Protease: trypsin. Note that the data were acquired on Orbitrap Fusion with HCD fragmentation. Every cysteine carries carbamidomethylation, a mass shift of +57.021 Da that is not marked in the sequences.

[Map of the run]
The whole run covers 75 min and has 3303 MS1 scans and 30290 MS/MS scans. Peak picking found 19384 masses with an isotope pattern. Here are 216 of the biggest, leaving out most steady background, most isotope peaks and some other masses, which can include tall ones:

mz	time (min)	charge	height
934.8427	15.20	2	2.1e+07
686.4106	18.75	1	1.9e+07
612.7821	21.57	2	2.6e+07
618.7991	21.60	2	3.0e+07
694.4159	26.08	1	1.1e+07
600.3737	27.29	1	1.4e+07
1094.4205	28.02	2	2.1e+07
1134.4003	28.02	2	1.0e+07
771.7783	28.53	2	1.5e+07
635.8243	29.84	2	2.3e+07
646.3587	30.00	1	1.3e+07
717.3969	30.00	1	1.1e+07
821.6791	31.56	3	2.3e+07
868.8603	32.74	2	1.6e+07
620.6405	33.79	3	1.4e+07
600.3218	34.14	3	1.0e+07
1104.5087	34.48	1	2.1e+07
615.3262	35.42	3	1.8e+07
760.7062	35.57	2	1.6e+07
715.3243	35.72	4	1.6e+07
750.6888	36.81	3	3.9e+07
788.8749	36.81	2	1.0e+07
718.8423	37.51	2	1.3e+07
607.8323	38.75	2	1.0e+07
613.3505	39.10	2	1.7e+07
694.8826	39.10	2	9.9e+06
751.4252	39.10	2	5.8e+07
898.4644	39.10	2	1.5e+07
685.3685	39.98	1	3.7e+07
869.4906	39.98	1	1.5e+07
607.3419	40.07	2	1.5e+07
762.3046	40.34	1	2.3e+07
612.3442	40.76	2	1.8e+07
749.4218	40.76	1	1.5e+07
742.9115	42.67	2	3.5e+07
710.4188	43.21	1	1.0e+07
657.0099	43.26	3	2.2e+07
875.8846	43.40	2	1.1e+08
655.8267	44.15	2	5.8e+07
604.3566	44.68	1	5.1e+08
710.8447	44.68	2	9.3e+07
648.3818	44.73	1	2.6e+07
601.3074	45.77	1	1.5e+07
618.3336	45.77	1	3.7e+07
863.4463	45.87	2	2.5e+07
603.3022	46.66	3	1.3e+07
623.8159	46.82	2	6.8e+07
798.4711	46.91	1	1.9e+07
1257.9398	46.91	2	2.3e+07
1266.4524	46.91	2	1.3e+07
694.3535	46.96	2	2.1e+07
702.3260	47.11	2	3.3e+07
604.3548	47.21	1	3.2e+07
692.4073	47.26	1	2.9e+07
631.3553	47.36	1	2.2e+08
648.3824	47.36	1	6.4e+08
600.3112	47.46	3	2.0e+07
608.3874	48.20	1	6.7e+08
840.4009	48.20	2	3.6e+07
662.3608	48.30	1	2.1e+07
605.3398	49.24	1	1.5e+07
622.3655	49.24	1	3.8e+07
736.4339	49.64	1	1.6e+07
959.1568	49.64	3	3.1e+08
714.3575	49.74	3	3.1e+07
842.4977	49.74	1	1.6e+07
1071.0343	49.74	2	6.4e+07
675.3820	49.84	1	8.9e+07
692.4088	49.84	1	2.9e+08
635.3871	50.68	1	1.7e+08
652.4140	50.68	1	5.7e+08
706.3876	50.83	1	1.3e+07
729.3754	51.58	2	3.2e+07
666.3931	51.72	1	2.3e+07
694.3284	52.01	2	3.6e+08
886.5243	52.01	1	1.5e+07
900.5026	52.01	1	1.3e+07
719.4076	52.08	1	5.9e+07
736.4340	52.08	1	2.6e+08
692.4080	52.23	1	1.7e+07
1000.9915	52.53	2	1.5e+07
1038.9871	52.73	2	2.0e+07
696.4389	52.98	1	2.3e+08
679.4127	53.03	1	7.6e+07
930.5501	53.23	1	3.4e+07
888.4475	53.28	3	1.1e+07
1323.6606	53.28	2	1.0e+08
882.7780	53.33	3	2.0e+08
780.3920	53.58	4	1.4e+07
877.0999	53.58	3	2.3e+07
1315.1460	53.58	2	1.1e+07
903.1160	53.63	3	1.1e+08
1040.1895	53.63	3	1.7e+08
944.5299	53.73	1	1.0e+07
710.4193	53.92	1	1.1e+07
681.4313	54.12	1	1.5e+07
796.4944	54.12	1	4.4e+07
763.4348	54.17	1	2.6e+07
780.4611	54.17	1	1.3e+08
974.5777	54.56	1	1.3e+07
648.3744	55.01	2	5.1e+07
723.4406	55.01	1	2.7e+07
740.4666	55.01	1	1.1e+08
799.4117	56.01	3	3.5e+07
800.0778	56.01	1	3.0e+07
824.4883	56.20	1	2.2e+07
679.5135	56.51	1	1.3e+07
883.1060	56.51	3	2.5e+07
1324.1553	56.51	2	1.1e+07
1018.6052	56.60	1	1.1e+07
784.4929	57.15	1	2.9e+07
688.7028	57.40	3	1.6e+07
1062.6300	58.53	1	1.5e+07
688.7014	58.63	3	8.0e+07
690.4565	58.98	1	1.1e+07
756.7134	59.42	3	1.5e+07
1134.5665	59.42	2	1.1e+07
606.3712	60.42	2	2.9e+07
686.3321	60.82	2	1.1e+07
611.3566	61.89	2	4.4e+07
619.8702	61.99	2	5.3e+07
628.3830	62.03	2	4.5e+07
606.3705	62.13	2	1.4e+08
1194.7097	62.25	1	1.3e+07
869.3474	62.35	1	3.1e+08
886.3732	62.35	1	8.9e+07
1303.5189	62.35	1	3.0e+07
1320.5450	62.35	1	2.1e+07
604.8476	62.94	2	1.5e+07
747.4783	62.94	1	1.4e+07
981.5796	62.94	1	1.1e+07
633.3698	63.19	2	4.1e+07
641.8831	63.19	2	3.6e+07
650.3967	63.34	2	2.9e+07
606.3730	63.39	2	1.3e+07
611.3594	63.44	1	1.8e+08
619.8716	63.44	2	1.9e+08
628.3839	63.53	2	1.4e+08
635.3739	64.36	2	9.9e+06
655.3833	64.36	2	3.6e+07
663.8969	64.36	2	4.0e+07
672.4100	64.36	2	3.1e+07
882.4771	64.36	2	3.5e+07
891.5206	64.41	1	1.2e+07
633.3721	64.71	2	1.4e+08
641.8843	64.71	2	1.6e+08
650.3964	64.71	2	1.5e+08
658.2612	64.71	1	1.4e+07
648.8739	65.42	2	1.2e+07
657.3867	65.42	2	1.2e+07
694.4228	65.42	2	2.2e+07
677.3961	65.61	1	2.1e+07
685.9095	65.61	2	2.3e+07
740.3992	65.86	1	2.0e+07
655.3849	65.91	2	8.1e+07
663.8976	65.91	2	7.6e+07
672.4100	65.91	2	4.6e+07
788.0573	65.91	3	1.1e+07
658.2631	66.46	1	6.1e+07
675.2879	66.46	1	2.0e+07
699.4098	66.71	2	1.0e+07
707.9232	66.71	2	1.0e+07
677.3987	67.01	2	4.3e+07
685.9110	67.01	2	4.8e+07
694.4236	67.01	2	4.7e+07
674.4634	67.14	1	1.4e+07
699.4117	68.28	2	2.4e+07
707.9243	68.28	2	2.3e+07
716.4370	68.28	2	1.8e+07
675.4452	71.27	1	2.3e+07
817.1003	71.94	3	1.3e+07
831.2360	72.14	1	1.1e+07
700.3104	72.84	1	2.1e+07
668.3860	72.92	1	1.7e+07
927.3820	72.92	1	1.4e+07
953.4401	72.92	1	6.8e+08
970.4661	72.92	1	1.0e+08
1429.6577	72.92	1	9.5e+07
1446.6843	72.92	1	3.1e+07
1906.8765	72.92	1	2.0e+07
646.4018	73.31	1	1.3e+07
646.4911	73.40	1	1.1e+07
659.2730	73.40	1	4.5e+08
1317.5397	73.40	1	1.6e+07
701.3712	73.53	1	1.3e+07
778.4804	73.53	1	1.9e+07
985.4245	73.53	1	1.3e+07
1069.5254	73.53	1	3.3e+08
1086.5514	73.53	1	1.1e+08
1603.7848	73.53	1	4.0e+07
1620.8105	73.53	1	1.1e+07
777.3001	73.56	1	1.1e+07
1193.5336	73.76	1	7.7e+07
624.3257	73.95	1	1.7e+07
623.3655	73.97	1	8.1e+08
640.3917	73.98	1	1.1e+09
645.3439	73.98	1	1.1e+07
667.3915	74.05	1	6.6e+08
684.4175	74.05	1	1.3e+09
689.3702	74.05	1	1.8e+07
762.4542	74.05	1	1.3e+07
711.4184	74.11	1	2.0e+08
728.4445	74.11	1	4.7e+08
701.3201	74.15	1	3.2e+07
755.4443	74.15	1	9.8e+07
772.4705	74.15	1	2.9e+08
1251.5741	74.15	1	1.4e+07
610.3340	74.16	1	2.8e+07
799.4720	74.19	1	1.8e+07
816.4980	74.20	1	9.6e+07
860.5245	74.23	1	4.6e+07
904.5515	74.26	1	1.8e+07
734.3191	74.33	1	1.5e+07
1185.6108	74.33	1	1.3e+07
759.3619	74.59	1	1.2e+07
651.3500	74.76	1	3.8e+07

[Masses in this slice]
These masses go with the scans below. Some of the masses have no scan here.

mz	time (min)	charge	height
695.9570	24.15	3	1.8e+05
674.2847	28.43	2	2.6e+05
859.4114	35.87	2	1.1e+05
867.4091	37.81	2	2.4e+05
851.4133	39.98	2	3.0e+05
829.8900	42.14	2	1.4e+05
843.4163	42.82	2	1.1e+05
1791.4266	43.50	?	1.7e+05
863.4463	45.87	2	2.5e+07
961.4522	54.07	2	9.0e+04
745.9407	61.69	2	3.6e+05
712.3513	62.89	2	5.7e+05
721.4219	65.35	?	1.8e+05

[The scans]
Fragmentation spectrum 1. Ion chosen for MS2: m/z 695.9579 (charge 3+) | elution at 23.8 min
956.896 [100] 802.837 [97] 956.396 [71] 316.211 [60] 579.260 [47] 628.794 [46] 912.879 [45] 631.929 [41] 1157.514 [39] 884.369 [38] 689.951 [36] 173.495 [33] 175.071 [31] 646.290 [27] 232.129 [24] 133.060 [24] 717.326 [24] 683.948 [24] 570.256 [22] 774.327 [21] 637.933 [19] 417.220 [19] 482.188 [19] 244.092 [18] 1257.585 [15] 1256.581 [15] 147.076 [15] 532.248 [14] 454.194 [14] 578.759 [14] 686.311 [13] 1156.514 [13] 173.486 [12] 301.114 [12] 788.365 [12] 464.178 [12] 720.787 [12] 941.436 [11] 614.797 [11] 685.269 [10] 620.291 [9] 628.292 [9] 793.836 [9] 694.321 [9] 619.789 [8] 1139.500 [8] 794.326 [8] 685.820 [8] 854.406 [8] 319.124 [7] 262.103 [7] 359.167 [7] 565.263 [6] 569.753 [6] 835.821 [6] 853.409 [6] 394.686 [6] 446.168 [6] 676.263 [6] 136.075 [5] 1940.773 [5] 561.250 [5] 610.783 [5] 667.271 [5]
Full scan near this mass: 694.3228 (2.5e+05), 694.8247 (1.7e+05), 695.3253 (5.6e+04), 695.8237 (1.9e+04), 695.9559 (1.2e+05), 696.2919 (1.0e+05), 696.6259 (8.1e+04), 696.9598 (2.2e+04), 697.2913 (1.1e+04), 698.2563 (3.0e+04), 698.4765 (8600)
Potential peptides:
1. SSSGYGGSDHTDFAANDGGQR (prob. 0.99)
Ions assigned: y4 417.220; y5 532.248; y6 646.290; y7 717.326; y7(2+) 359.167; y8 788.365; y8(2+) 394.686; y15(2+) 774.327; y16(2+) 802.837; y17(2+) 884.369; y18(2+) 912.879; y19(2+) 956.396; y19(3+) 637.933; b2 175.071; b3 262.103; b4 319.124; b5 482.188; b14(2+) 685.269; b15(2+) 720.787; y16-18(2+) 793.836; y16-17(2+) 794.326; b3-18 244.092; b4-18 301.114; b5-18 464.178; b14-18(2+) 676.263; a2 147.076; a5 454.194; precursor-18(3+) 689.951; immonium Y 136.075; y19(2+) isotope 956.896

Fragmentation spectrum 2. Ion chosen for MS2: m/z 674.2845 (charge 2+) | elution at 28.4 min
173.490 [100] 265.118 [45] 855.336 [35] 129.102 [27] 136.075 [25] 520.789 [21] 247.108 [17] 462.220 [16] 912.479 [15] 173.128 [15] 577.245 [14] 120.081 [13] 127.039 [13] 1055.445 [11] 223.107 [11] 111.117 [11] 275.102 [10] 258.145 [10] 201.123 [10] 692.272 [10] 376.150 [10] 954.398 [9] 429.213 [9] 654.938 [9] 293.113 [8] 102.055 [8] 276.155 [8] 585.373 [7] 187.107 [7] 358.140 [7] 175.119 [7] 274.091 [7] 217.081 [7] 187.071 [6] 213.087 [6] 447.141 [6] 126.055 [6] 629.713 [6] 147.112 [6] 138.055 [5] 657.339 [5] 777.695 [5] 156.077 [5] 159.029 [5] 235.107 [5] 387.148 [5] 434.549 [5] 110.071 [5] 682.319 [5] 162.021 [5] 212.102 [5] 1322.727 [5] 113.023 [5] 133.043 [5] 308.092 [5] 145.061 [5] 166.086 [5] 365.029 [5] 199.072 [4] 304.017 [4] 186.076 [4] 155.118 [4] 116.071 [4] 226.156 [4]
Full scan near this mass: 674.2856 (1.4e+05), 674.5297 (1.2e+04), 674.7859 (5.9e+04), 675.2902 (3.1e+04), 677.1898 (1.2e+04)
Potential peptides:
1. EYTVYDDGEEK (prob. 0.99)
Ions assigned: y1 147.112; y2 276.155; y4 462.220; y5 577.245; y6 692.272; y7 855.336; y8 954.398; y9 1055.445; b2 293.113; y1-18 129.102; y2-18 258.145; b2-18 275.102; b3-18 376.150; a1 102.055; a2 265.118; immonium Y 136.075

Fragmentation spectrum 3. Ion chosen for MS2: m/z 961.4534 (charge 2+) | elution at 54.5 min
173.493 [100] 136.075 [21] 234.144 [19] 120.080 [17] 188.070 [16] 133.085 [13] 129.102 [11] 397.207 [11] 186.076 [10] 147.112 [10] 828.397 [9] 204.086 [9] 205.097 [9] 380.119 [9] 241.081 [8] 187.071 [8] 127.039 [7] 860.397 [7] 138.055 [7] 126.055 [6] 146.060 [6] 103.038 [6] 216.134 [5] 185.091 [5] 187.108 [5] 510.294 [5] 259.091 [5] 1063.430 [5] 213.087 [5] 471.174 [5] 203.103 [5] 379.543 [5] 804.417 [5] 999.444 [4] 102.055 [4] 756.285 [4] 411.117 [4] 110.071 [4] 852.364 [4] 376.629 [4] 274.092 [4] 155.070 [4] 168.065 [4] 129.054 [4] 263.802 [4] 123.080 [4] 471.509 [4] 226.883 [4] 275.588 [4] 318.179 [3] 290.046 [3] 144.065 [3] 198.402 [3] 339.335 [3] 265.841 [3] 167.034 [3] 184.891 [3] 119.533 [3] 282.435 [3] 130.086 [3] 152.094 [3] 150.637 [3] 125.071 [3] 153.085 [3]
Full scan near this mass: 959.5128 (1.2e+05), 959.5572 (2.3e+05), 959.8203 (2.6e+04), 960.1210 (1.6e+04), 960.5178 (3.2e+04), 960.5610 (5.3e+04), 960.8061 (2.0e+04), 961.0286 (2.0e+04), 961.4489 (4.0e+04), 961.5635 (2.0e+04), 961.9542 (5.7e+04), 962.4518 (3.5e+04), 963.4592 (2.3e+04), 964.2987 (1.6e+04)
Potential peptides:
1. TTPPM(+15.99)LDSDGSFFLYSK (prob. 0.90)
Ions assigned: y1 147.112; y2 234.144; y4 510.294; y6 804.417; y15(2+) 860.397; b2 203.103; b4 397.207; y1-18 129.102; y1-17 130.086; y2-18 216.134; y15-64(2+) 828.397; b2-18 185.091; immonium F 120.080; immonium Y 136.075

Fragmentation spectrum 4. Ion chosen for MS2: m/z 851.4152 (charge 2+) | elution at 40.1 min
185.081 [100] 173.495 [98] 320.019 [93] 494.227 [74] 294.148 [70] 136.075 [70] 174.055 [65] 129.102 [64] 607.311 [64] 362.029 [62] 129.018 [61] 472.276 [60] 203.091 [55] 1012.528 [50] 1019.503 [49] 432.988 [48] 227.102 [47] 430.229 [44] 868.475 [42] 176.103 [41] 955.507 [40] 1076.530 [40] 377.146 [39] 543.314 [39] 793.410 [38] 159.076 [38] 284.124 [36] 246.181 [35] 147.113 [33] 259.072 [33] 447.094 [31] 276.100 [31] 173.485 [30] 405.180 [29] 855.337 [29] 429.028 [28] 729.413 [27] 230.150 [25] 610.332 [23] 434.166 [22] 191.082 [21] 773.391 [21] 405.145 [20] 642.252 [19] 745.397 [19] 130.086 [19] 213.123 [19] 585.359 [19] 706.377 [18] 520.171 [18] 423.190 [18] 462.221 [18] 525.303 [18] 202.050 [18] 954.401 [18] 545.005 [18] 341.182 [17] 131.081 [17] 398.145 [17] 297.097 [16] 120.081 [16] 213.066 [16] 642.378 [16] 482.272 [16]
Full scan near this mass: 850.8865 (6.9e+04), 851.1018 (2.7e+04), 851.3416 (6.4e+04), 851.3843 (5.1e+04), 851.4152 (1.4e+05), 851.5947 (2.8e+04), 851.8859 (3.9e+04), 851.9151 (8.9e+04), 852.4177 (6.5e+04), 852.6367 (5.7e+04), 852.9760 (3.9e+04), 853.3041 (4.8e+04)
Potential peptides:
1. M(+15.99)QEDWKPADIPEVK (prob. 0.90)
Ions assigned: y1 147.113; y2 246.181; y4 472.276; y5 585.359; y8 868.475; b2 276.100; b3 405.145; b4 520.171; y1-18 129.102; y1-17 130.086; b2-17 259.072; b5-64 642.252; a3 377.146

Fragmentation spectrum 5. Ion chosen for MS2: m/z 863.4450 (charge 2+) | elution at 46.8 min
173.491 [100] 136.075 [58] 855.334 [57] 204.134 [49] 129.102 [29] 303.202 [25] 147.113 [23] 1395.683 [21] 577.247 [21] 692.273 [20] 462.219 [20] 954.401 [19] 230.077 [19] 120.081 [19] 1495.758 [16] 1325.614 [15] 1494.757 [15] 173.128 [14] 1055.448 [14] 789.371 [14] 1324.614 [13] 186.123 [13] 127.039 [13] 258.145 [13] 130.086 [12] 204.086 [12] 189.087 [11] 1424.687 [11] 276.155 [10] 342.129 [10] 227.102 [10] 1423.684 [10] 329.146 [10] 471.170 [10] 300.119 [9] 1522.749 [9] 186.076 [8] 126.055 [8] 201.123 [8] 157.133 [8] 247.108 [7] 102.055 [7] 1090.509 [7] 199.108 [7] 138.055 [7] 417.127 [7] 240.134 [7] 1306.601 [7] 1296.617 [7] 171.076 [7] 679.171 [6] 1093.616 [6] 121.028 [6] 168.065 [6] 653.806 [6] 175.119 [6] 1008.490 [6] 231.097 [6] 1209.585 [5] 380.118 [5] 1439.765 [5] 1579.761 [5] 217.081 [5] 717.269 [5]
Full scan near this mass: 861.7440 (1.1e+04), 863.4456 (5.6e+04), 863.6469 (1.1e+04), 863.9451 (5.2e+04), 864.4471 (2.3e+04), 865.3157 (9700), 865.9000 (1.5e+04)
Potential peptides:
1. TSETVDRPFGFSVVGK (prob. 0.99)
Ions assigned: y1 147.113; y2 204.134; y3 303.202; y10 1093.616; b2 189.087; b7 789.371; b10 1090.509; b12 1324.614; b13 1423.684; b14 1522.749; b15 1579.761; y1-18 129.102; y1-17 130.086; y2-18 186.123; b2-18 171.076; b3-18 300.119; b12-18 1306.601; b12-18(2+) 653.806; a12 1296.617; a13 1395.683; a14 1494.757; immonium E 102.055; immonium F 120.081; b12 isotope 1325.614; b13 isotope 1424.687; a14 isotope 1495.758

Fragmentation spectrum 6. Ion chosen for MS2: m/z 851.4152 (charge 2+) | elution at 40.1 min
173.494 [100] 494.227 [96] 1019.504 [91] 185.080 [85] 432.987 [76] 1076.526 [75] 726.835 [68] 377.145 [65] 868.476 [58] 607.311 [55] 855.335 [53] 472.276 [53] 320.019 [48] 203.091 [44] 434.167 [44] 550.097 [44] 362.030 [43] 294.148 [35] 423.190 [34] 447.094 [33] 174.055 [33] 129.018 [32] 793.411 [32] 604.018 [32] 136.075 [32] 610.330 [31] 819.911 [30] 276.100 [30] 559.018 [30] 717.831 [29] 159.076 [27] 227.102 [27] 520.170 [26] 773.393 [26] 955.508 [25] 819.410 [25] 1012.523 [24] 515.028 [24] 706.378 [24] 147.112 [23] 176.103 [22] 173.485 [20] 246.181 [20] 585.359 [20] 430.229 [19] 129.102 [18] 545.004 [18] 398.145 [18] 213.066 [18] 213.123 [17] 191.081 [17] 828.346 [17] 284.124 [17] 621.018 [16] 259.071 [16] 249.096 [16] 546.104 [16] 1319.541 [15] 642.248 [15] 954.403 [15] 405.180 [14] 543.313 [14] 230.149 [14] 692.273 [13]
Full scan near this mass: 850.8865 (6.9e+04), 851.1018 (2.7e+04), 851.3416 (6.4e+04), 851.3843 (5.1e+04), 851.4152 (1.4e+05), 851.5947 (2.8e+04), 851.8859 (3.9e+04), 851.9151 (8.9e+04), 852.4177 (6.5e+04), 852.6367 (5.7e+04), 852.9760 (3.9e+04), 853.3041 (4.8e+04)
Same precursor as scan 4 and at about the same time. Shared peaks include that scan's b2, b4, y1, y2, y4, y5 and y8.
Potential peptides:
1. M(+15.99)QEDWKPADIPEVK (prob. 0.90)
Ions assigned: y1 147.112; y2 246.181; y4 472.276; y5 585.359; y8 868.476; b2 276.100; b4 520.170; y1-18 129.102; b2-17 259.071; b5-64 642.248; a3 377.145; precursor-64(2+) 819.410; precursor-64(2+) isotope 819.911

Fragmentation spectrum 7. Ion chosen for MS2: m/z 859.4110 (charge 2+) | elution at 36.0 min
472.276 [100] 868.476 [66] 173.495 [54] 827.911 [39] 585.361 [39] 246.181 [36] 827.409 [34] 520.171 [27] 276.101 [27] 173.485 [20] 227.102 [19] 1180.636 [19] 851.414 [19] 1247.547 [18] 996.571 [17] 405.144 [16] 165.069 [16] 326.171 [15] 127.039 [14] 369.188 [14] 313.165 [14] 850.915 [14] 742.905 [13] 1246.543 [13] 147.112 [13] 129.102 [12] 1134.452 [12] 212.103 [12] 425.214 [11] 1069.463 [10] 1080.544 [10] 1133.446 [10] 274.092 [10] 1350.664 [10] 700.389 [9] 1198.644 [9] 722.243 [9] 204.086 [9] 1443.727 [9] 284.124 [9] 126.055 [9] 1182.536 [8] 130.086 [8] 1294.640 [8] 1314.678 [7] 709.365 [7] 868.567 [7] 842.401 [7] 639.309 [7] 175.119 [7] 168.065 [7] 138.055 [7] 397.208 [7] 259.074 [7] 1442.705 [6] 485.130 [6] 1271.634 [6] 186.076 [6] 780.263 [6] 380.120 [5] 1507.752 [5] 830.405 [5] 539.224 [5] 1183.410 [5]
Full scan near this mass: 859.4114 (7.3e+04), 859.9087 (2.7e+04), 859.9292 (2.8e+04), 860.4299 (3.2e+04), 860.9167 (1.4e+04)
Compared with scan 4, the neutral mass is about 15.99 Da heavier. Shared peaks include that scan's b2, b3, b4, y1, y2, y4, y5 and y8.
Potential peptides:
1. M(+15.99)QEDW(+15.99)KPADIPEVK (prob. 0.90)
Ions assigned: y1 147.112; y2 246.181; y4 472.276; y5 585.361; y6 700.389; y8 868.476; y9 996.571; y10 1198.644; y12 1442.705; b2 276.101; b3 405.144; b4 520.171; b5 722.243; b9 1133.446; b10 1246.543; y1-18 129.102; y1-17 130.086; y10-18 1180.636; b2-64 212.103; b2-17 259.074; b9-64 1069.463; b10-64 1182.536; precursor-64(2+) 827.409; PE internal 227.102; PAD internal 284.124; DIP internal 326.171; PADI internal 397.208; precursor-64(2+) isotope 827.911; b9 isotope 1134.452; b10 isotope 1247.547

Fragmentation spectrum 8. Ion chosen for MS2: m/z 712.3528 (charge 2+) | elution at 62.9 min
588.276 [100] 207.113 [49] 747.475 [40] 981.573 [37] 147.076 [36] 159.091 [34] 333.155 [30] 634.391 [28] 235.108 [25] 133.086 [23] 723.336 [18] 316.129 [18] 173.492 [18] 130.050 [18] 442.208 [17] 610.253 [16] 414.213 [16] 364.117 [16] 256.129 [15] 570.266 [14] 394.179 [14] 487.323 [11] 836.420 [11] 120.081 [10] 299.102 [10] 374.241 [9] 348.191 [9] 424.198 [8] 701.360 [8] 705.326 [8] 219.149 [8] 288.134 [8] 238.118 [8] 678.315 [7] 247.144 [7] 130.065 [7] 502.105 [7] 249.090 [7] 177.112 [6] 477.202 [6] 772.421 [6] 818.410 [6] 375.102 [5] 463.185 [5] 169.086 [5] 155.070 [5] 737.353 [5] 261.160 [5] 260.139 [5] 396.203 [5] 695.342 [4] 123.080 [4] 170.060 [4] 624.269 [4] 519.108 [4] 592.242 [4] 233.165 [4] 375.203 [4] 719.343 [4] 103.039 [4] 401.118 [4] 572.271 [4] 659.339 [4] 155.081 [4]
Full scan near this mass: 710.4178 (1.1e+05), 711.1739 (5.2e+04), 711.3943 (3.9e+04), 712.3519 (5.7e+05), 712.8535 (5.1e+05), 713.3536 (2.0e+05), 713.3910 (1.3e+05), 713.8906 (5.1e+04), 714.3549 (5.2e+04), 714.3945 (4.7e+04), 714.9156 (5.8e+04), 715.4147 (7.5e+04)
Potential peptides:
1. FVM(+15.99)TDLLPGTWQ (prob. 0.99)
Ions assigned: y1 147.076; y2 333.155; y5 588.276; y6 701.360; b2 247.144; b3 394.179; b5 610.253; b6 723.336; b7 836.420; y1-17 130.050; y2-17 316.129; y5-18 570.266; b5-18 592.242; b6-64 659.339; b6-18 705.326; b7-64 772.421; b7-18 818.410; a2 219.149; a6 695.342; PG internal 155.081; PGT-18 internal 238.118; M(+15.99)T internal 249.090; PGT internal 256.129; TW-28 internal 260.139; TW internal 288.134; M(+15.99)TD internal 364.117; PGTW internal 442.208; VM(+15.99)TD internal 463.185; M(+15.99)TDL internal 477.202; immonium F 120.081; immonium W 159.091

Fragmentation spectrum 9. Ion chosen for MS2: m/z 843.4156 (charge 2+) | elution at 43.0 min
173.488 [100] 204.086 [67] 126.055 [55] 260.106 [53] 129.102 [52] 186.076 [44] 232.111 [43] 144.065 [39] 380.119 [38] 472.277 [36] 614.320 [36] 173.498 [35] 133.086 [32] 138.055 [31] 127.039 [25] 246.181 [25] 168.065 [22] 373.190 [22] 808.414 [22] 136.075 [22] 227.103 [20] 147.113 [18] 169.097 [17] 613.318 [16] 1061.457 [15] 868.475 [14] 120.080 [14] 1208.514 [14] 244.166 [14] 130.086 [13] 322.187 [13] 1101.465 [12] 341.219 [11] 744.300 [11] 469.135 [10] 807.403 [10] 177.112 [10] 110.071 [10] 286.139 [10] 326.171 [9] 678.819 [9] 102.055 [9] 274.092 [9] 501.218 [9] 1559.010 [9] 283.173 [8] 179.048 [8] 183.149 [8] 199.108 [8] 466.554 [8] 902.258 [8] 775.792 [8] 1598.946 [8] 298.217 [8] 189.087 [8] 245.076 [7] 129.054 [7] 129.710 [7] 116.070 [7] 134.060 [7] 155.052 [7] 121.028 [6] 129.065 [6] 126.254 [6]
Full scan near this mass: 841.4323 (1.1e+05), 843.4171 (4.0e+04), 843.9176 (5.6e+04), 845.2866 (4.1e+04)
Against scan 4, the neutral mass is about 16.00 Da lighter. Recurring here: that scan's y1, y2, y4 and y8. Moved by the same mass: scan 4's b2 to 260.106.
Potential peptides:
1. MQEDWKPADIPEVK (prob. 0.90)
Ions assigned: y1 147.113; y2 246.181; y4 472.277; y8 868.475; b2 260.106; b9 1101.465; y1-18 129.102; y1-17 130.086; a2 232.111; immonium E 102.055

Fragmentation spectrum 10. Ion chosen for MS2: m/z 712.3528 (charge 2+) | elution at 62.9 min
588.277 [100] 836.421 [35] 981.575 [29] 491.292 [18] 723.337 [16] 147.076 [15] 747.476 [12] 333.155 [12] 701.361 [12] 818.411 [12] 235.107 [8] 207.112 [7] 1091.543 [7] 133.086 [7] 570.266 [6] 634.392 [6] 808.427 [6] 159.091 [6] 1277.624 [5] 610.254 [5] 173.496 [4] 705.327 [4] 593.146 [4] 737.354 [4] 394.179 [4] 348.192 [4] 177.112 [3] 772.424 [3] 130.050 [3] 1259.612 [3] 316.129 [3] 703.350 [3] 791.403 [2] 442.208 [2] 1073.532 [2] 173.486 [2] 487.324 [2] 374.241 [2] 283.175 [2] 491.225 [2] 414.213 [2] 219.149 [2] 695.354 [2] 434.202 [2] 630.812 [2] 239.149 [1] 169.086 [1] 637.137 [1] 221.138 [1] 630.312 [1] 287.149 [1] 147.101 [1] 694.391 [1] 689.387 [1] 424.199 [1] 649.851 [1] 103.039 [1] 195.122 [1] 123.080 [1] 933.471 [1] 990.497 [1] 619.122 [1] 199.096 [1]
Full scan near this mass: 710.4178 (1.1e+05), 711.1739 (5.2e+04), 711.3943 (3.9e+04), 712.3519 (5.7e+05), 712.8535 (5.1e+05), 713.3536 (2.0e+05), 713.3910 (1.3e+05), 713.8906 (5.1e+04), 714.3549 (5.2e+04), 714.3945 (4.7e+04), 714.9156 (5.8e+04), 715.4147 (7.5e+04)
The same precursor as scan 8 and at about the same time. Recurring here: that scan's b3, b5, b6, b7, y1, y2, y5 and y6.
Potential peptides:
1. FVM(+15.99)TDLLPGTWQ (prob. 0.99)
Ions assigned: y1 147.076; y2 333.155; y3 434.202; y4 491.225; y5 588.277; y6 701.361; b3 394.179; b5 610.254; b6 723.337; b7 836.421; b8 933.471; b9 990.497; b10 1091.543; b11 1277.624; y1-17 130.050; y2-17 316.129; y5-18 570.266; b6-18 705.327; b7-64 772.424; b7-18 818.411; b10-18 1073.532; b11-18 1259.612; a2 219.149; a7 808.427; precursor-18(2+) 703.350; PGTW internal 442.208; immonium W 159.091

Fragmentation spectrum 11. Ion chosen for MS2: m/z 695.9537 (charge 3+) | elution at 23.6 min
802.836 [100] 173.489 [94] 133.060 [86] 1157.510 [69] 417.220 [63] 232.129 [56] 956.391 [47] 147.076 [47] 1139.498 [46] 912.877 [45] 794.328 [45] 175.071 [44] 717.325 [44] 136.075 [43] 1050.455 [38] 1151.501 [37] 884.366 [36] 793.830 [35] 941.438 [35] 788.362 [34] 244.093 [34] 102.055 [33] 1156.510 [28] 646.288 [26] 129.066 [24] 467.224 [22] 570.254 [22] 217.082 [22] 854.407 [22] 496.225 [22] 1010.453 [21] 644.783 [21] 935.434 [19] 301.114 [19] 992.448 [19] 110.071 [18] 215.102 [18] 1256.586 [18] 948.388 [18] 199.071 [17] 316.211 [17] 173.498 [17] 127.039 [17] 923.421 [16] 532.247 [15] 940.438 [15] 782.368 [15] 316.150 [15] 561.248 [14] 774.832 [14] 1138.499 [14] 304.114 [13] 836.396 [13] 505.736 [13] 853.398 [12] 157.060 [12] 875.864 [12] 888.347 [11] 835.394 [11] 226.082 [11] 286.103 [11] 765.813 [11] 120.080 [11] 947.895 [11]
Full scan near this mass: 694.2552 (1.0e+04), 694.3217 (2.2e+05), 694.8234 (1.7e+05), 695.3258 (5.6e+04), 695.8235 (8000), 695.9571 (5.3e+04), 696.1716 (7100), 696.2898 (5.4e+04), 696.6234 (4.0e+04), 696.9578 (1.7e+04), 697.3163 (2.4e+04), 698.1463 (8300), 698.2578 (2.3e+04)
The same precursor as scan 1 and at about the same time. The peaks in common include that scan's y4, y5, y6, y7, y8, y16(2+), y17(2+) and y18(2+).
Potential peptides:
1. SSSGYGGSDHTDFAANDGGQR (prob. 0.99)
Ions assigned: y4 417.220; y5 532.247; y6 646.288; y7 717.325; y8 788.362; y9 935.434; y10 1050.455; y11 1151.501; y12(2+) 644.783; y16(2+) 802.836; y17(2+) 884.366; y18(2+) 912.877; b2 175.071; y15-17(2+) 765.813; y16-18(2+) 793.830; y16-17(2+) 794.328; b2-18 157.060; b3-18 244.093; b4-18 301.114; a2 147.076; TD-18 internal 199.071; TD internal 217.082; immonium H 110.071; immonium F 120.080; immonium Y 136.075

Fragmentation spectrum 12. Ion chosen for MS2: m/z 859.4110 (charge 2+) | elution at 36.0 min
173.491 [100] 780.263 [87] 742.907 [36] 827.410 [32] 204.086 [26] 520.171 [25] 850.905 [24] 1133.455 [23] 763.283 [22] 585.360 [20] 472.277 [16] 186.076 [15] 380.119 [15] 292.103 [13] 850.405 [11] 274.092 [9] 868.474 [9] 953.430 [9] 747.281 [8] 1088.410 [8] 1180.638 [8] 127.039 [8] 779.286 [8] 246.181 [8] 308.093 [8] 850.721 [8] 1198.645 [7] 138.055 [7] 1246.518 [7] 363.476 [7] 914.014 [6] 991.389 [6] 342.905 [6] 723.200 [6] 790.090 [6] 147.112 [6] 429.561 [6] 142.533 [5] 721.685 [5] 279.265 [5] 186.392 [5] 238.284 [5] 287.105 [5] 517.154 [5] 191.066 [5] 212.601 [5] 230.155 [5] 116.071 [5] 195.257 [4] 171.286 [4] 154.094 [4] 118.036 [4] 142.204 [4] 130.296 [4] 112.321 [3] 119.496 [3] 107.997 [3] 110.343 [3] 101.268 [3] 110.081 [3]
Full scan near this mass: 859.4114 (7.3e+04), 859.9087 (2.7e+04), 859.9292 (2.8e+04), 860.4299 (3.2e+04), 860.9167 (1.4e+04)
Potential peptides:
1. M(+15.99)QEDW(+15.99)KPADIPEVK (prob. 0.40)
Ions assigned: y1 147.112; y2 246.181; y4 472.277; y5 585.360; y8 868.474; y10 1198.645; b4 520.171; b9 1133.455; y10-18 1180.638; precursor-64(2+) 827.410; precursor-18(2+) 850.405

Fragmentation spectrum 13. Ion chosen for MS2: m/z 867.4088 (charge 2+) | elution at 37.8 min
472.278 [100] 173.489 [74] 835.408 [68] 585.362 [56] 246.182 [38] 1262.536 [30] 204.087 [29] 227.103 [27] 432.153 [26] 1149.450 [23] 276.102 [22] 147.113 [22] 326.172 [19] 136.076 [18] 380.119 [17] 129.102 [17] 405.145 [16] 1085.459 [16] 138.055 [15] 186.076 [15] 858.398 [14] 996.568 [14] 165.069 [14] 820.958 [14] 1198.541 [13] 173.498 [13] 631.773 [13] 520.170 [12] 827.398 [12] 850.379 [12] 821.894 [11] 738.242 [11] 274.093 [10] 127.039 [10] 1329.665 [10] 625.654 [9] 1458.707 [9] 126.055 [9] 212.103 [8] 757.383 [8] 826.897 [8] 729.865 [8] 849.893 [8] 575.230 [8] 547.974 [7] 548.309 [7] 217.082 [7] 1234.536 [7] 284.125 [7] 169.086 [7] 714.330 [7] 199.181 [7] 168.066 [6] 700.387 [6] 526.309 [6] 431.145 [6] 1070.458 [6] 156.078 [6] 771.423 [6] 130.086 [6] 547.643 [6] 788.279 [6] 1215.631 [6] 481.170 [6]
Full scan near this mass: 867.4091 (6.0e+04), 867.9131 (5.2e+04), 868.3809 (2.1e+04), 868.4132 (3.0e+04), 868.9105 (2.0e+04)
Relative to scan 7, this peptide measures about 16.00 Da heavier. Recurring here: that scan's b3, b4, y1, y2, y4, y5, y6 and y9. Shifted by that mass: that scan's b5 to 738.242, b9 to 1149.450, b10 to 1262.536, y12 to 1458.707.
Potential peptides:
1. M(+15.99)QEDW(+31.99)KPADIPEVK (prob. 0.90)
Ions assigned: y1 147.113; y2 246.182; y4 472.278; y5 585.362; y6 700.387; y7 771.423; y9 996.568; y11 1329.665; y12 1458.707; y12(2+) 729.865; b2 276.102; b3 405.145; b4 520.170; b5 738.242; b9 1149.450; b9(2+) 575.230; b10 1262.536; b10(2+) 631.773; y1-18 129.102; y1-17 130.086; b2-64 212.103; b9-64 1085.459; b10-64 1198.541; a10 1234.536; precursor-64(2+) 835.408; precursor-18(2+) 858.398; PE internal 227.103; PAD internal 284.125; DIP internal 326.172

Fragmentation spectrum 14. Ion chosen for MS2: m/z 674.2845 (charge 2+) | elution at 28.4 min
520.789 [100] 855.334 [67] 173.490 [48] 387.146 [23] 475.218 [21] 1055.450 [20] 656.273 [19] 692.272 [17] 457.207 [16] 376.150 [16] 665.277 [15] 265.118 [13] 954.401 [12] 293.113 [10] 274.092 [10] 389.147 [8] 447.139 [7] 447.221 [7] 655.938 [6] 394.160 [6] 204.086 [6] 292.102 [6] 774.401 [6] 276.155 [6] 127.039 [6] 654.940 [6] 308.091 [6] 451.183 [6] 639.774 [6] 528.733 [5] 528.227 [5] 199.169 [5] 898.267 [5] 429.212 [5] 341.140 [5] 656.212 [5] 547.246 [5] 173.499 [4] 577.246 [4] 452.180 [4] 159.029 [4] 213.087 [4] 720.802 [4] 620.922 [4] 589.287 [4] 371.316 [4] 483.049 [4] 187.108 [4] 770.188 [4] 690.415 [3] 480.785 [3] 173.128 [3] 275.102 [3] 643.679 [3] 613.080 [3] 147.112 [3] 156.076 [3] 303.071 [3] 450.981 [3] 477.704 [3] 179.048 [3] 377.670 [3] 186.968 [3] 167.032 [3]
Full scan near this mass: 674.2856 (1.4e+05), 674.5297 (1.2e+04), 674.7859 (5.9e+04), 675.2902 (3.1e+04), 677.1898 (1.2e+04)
Same precursor as scan 2 and at about the same time. Shared peaks include that scan's b2, y1, y2, y5, y6, y7, y8 and y9.
Potential peptides:
1. EYTVYDDGEEK (prob. 0.99)
Ions assigned: y1 147.112; y2 276.155; y5 577.246; y6 692.272; y7 855.334; y8 954.401; y8(2+) 477.704; y9 1055.450; y9(2+) 528.227; b2 293.113; b3 394.160; b2-18 275.102; b3-18 376.150; b4-18 475.218; a2 265.118; precursor-18(2+) 665.277; y9(2+) isotope 528.733

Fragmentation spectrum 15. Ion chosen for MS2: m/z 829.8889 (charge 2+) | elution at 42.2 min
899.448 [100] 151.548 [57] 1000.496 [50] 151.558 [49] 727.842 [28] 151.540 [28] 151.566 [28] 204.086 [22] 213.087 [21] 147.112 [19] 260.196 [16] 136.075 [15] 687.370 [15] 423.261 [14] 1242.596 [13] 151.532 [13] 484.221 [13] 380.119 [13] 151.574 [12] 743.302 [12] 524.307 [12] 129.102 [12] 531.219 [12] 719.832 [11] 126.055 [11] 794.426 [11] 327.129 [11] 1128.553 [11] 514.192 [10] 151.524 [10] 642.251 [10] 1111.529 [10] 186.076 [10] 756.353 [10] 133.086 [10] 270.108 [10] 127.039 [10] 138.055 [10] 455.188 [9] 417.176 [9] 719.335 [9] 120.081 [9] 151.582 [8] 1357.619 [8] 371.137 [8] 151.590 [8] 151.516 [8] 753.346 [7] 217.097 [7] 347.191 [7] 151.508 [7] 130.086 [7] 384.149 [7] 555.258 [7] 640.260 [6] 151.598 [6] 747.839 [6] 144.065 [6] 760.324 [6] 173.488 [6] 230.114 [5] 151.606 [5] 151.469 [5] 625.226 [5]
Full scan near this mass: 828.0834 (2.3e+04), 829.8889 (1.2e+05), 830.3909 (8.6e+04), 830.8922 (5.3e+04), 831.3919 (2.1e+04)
Potential peptides:
1. FGPDNQTPDYTYLK (prob. 0.99)
Ions assigned: y1 147.112; y2 260.196; y3 423.261; y4 524.307; y5 687.370; y7 899.448; y8 1000.496; y9 1128.553; y10 1242.596; y11 1357.619; y12(2+) 727.842; y13(2+) 756.353; b4 417.176; b5 531.219; b7 760.324; y1-18 129.102; y1-17 130.086; y9-17 1111.529; y12-17(2+) 719.335; y13-17(2+) 747.839; b5-17 514.192; b6-17 642.251; b7-17 743.302; PD internal 213.087; QT internal 230.114; GPD internal 270.108; PDN internal 327.129; GPDN internal 384.149; PDNQ internal 455.188; PDYTY internal 640.260; PDYTYL internal 753.346; immonium F 120.081; immonium Y 136.075; y12-17(2+) isotope 719.832

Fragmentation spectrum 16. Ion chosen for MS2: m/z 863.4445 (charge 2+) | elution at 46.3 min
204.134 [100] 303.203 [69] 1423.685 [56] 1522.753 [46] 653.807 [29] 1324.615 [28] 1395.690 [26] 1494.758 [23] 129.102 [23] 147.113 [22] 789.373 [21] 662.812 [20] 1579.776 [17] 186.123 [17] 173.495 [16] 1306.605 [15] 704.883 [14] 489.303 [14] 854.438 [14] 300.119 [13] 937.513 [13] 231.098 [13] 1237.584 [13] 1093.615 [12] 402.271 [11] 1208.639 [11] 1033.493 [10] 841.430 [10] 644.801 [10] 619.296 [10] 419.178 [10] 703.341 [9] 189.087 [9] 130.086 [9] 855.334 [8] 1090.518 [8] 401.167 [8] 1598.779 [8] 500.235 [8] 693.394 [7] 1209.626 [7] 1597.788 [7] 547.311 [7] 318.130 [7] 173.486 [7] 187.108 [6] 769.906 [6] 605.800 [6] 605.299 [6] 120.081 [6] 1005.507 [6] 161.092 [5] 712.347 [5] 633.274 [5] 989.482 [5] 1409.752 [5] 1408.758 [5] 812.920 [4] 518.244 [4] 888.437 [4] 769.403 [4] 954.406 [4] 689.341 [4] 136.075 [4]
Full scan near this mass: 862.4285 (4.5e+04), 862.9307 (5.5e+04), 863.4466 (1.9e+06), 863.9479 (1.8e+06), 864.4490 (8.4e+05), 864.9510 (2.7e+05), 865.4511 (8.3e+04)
The same precursor as scan 5. The peaks in common include scan 5's b12, b13, b14, b15, y1, y2, y3 and y10.
Potential peptides:
1. TSETVDRPFGFSVVGK (prob. 0.99)
Ions assigned: y1 147.113; y2 204.134; y3 303.203; y4 402.271; y5 489.303; y7 693.394; y9 937.513; y10 1093.615; y10(2+) 547.311; y11 1208.639; y13 1408.758; y13(2+) 704.883; y14(2+) 769.403; y15(2+) 812.920; b2 189.087; b3 318.130; b4 419.178; b5 518.244; b6 633.274; b7 789.373; b9 1033.493; b10 1090.518; b11 1237.584; b11(2+) 619.296; b12 1324.615; b12(2+) 662.812; b13 1423.685; b13(2+) 712.347; b14 1522.753; b15 1579.776; y1-18 129.102; y1-17 130.086; y2-18 186.123; y2-17 187.108; b3-18 300.119; b4-18 401.167; b5-18 500.235; b12-18 1306.605; b12-18(2+) 653.807; b13-18(2+) 703.341; a2 161.092; a13 1395.690; a14 1494.758; precursor-18(2+) 854.438; ET internal 231.098; immonium F 120.081; y14(2+) isotope 769.906; y13 isotope 1409.752

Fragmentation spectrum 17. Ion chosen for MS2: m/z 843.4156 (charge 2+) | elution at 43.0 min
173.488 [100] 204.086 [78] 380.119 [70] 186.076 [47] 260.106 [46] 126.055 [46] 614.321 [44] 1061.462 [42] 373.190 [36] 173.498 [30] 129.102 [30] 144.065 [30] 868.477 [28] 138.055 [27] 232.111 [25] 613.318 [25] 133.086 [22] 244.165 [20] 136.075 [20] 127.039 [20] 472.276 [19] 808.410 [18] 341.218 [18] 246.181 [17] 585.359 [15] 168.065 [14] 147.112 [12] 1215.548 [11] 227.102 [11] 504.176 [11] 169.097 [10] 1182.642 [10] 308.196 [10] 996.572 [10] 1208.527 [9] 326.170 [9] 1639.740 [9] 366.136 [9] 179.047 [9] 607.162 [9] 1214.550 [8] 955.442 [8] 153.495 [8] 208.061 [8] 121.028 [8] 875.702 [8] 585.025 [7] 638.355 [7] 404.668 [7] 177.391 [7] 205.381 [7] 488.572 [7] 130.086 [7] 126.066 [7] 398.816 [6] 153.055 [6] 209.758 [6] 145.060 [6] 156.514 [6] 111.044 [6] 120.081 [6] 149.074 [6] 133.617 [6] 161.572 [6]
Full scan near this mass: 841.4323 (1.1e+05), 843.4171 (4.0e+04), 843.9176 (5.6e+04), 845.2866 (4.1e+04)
The same precursor as scan 9 and at about the same time. Shared peaks include that scan's b2, y1, y2, y4 and y8.
Potential peptides:
1. MQEDWKPADIPEVK (prob. 0.99)
Ions assigned: y1 147.112; y2 246.181; y4 472.276; y5 585.359; y8 868.477; y9 996.572; y10 1182.642; b2 260.106; b4 504.176; b10 1214.550; y1-18 129.102; y1-17 130.086; a2 232.111; b10 isotope 1215.548

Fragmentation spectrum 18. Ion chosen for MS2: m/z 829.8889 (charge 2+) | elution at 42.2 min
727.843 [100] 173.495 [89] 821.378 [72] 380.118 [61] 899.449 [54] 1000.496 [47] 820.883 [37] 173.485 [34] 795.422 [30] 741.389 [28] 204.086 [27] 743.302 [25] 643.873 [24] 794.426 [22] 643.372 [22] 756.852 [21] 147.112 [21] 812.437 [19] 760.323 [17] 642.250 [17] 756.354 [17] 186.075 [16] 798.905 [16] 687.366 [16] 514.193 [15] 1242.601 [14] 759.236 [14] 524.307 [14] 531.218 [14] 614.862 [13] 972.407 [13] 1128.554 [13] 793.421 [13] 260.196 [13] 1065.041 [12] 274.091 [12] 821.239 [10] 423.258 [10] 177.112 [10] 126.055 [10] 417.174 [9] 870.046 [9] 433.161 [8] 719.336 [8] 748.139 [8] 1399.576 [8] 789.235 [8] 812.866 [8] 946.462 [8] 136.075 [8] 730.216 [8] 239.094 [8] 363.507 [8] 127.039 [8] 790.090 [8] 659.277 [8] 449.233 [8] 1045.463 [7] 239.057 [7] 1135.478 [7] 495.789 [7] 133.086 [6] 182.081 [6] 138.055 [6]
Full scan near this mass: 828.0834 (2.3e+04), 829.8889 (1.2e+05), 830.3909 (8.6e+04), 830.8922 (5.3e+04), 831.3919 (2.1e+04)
The same precursor as scan 15 and at about the same time. Shared peaks include scan 15's y4, y5, y7, y8, y9, y10, y12(2+) and y13(2+).
Potential peptides:
1. FGPDNQTPDYTYLK (prob. 0.99)
Ions assigned: y1 147.112; y2 260.196; y3 423.258; y4 524.307; y5 687.366; y7 899.449; y8 1000.496; y9 1128.554; y10 1242.601; y12(2+) 727.843; y13(2+) 756.354; b4 417.174; b5 531.218; b6 659.277; b7 760.323; b9 972.407; b12 1399.576; b5-17 514.193; b6-17 642.250; b7-17 743.302; precursor-18(2+) 820.883; precursor-17(2+) 821.378; immonium Y 136.075; y13(2+) isotope 756.852

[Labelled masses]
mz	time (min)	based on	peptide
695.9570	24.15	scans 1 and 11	SSSGYGGSDHTDFAANDGGQR
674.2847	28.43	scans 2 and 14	EYTVYDDGEEK
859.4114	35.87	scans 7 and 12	M(+15.99)QEDW(+15.99)KPADIPEVK
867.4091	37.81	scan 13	M(+15.99)QEDW(+31.99)KPADIPEVK
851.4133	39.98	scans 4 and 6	M(+15.99)QEDWKPADIPEVK
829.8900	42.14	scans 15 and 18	FGPDNQTPDYTYLK
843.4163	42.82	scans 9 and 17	MQEDWKPADIPEVK
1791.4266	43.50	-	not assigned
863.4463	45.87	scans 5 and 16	TSETVDRPFGFSVVGK
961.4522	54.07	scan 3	TTPPM(+15.99)LDSDGSFFLYSK
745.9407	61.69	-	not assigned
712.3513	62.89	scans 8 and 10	FVM(+15.99)TDLLPGTWQ
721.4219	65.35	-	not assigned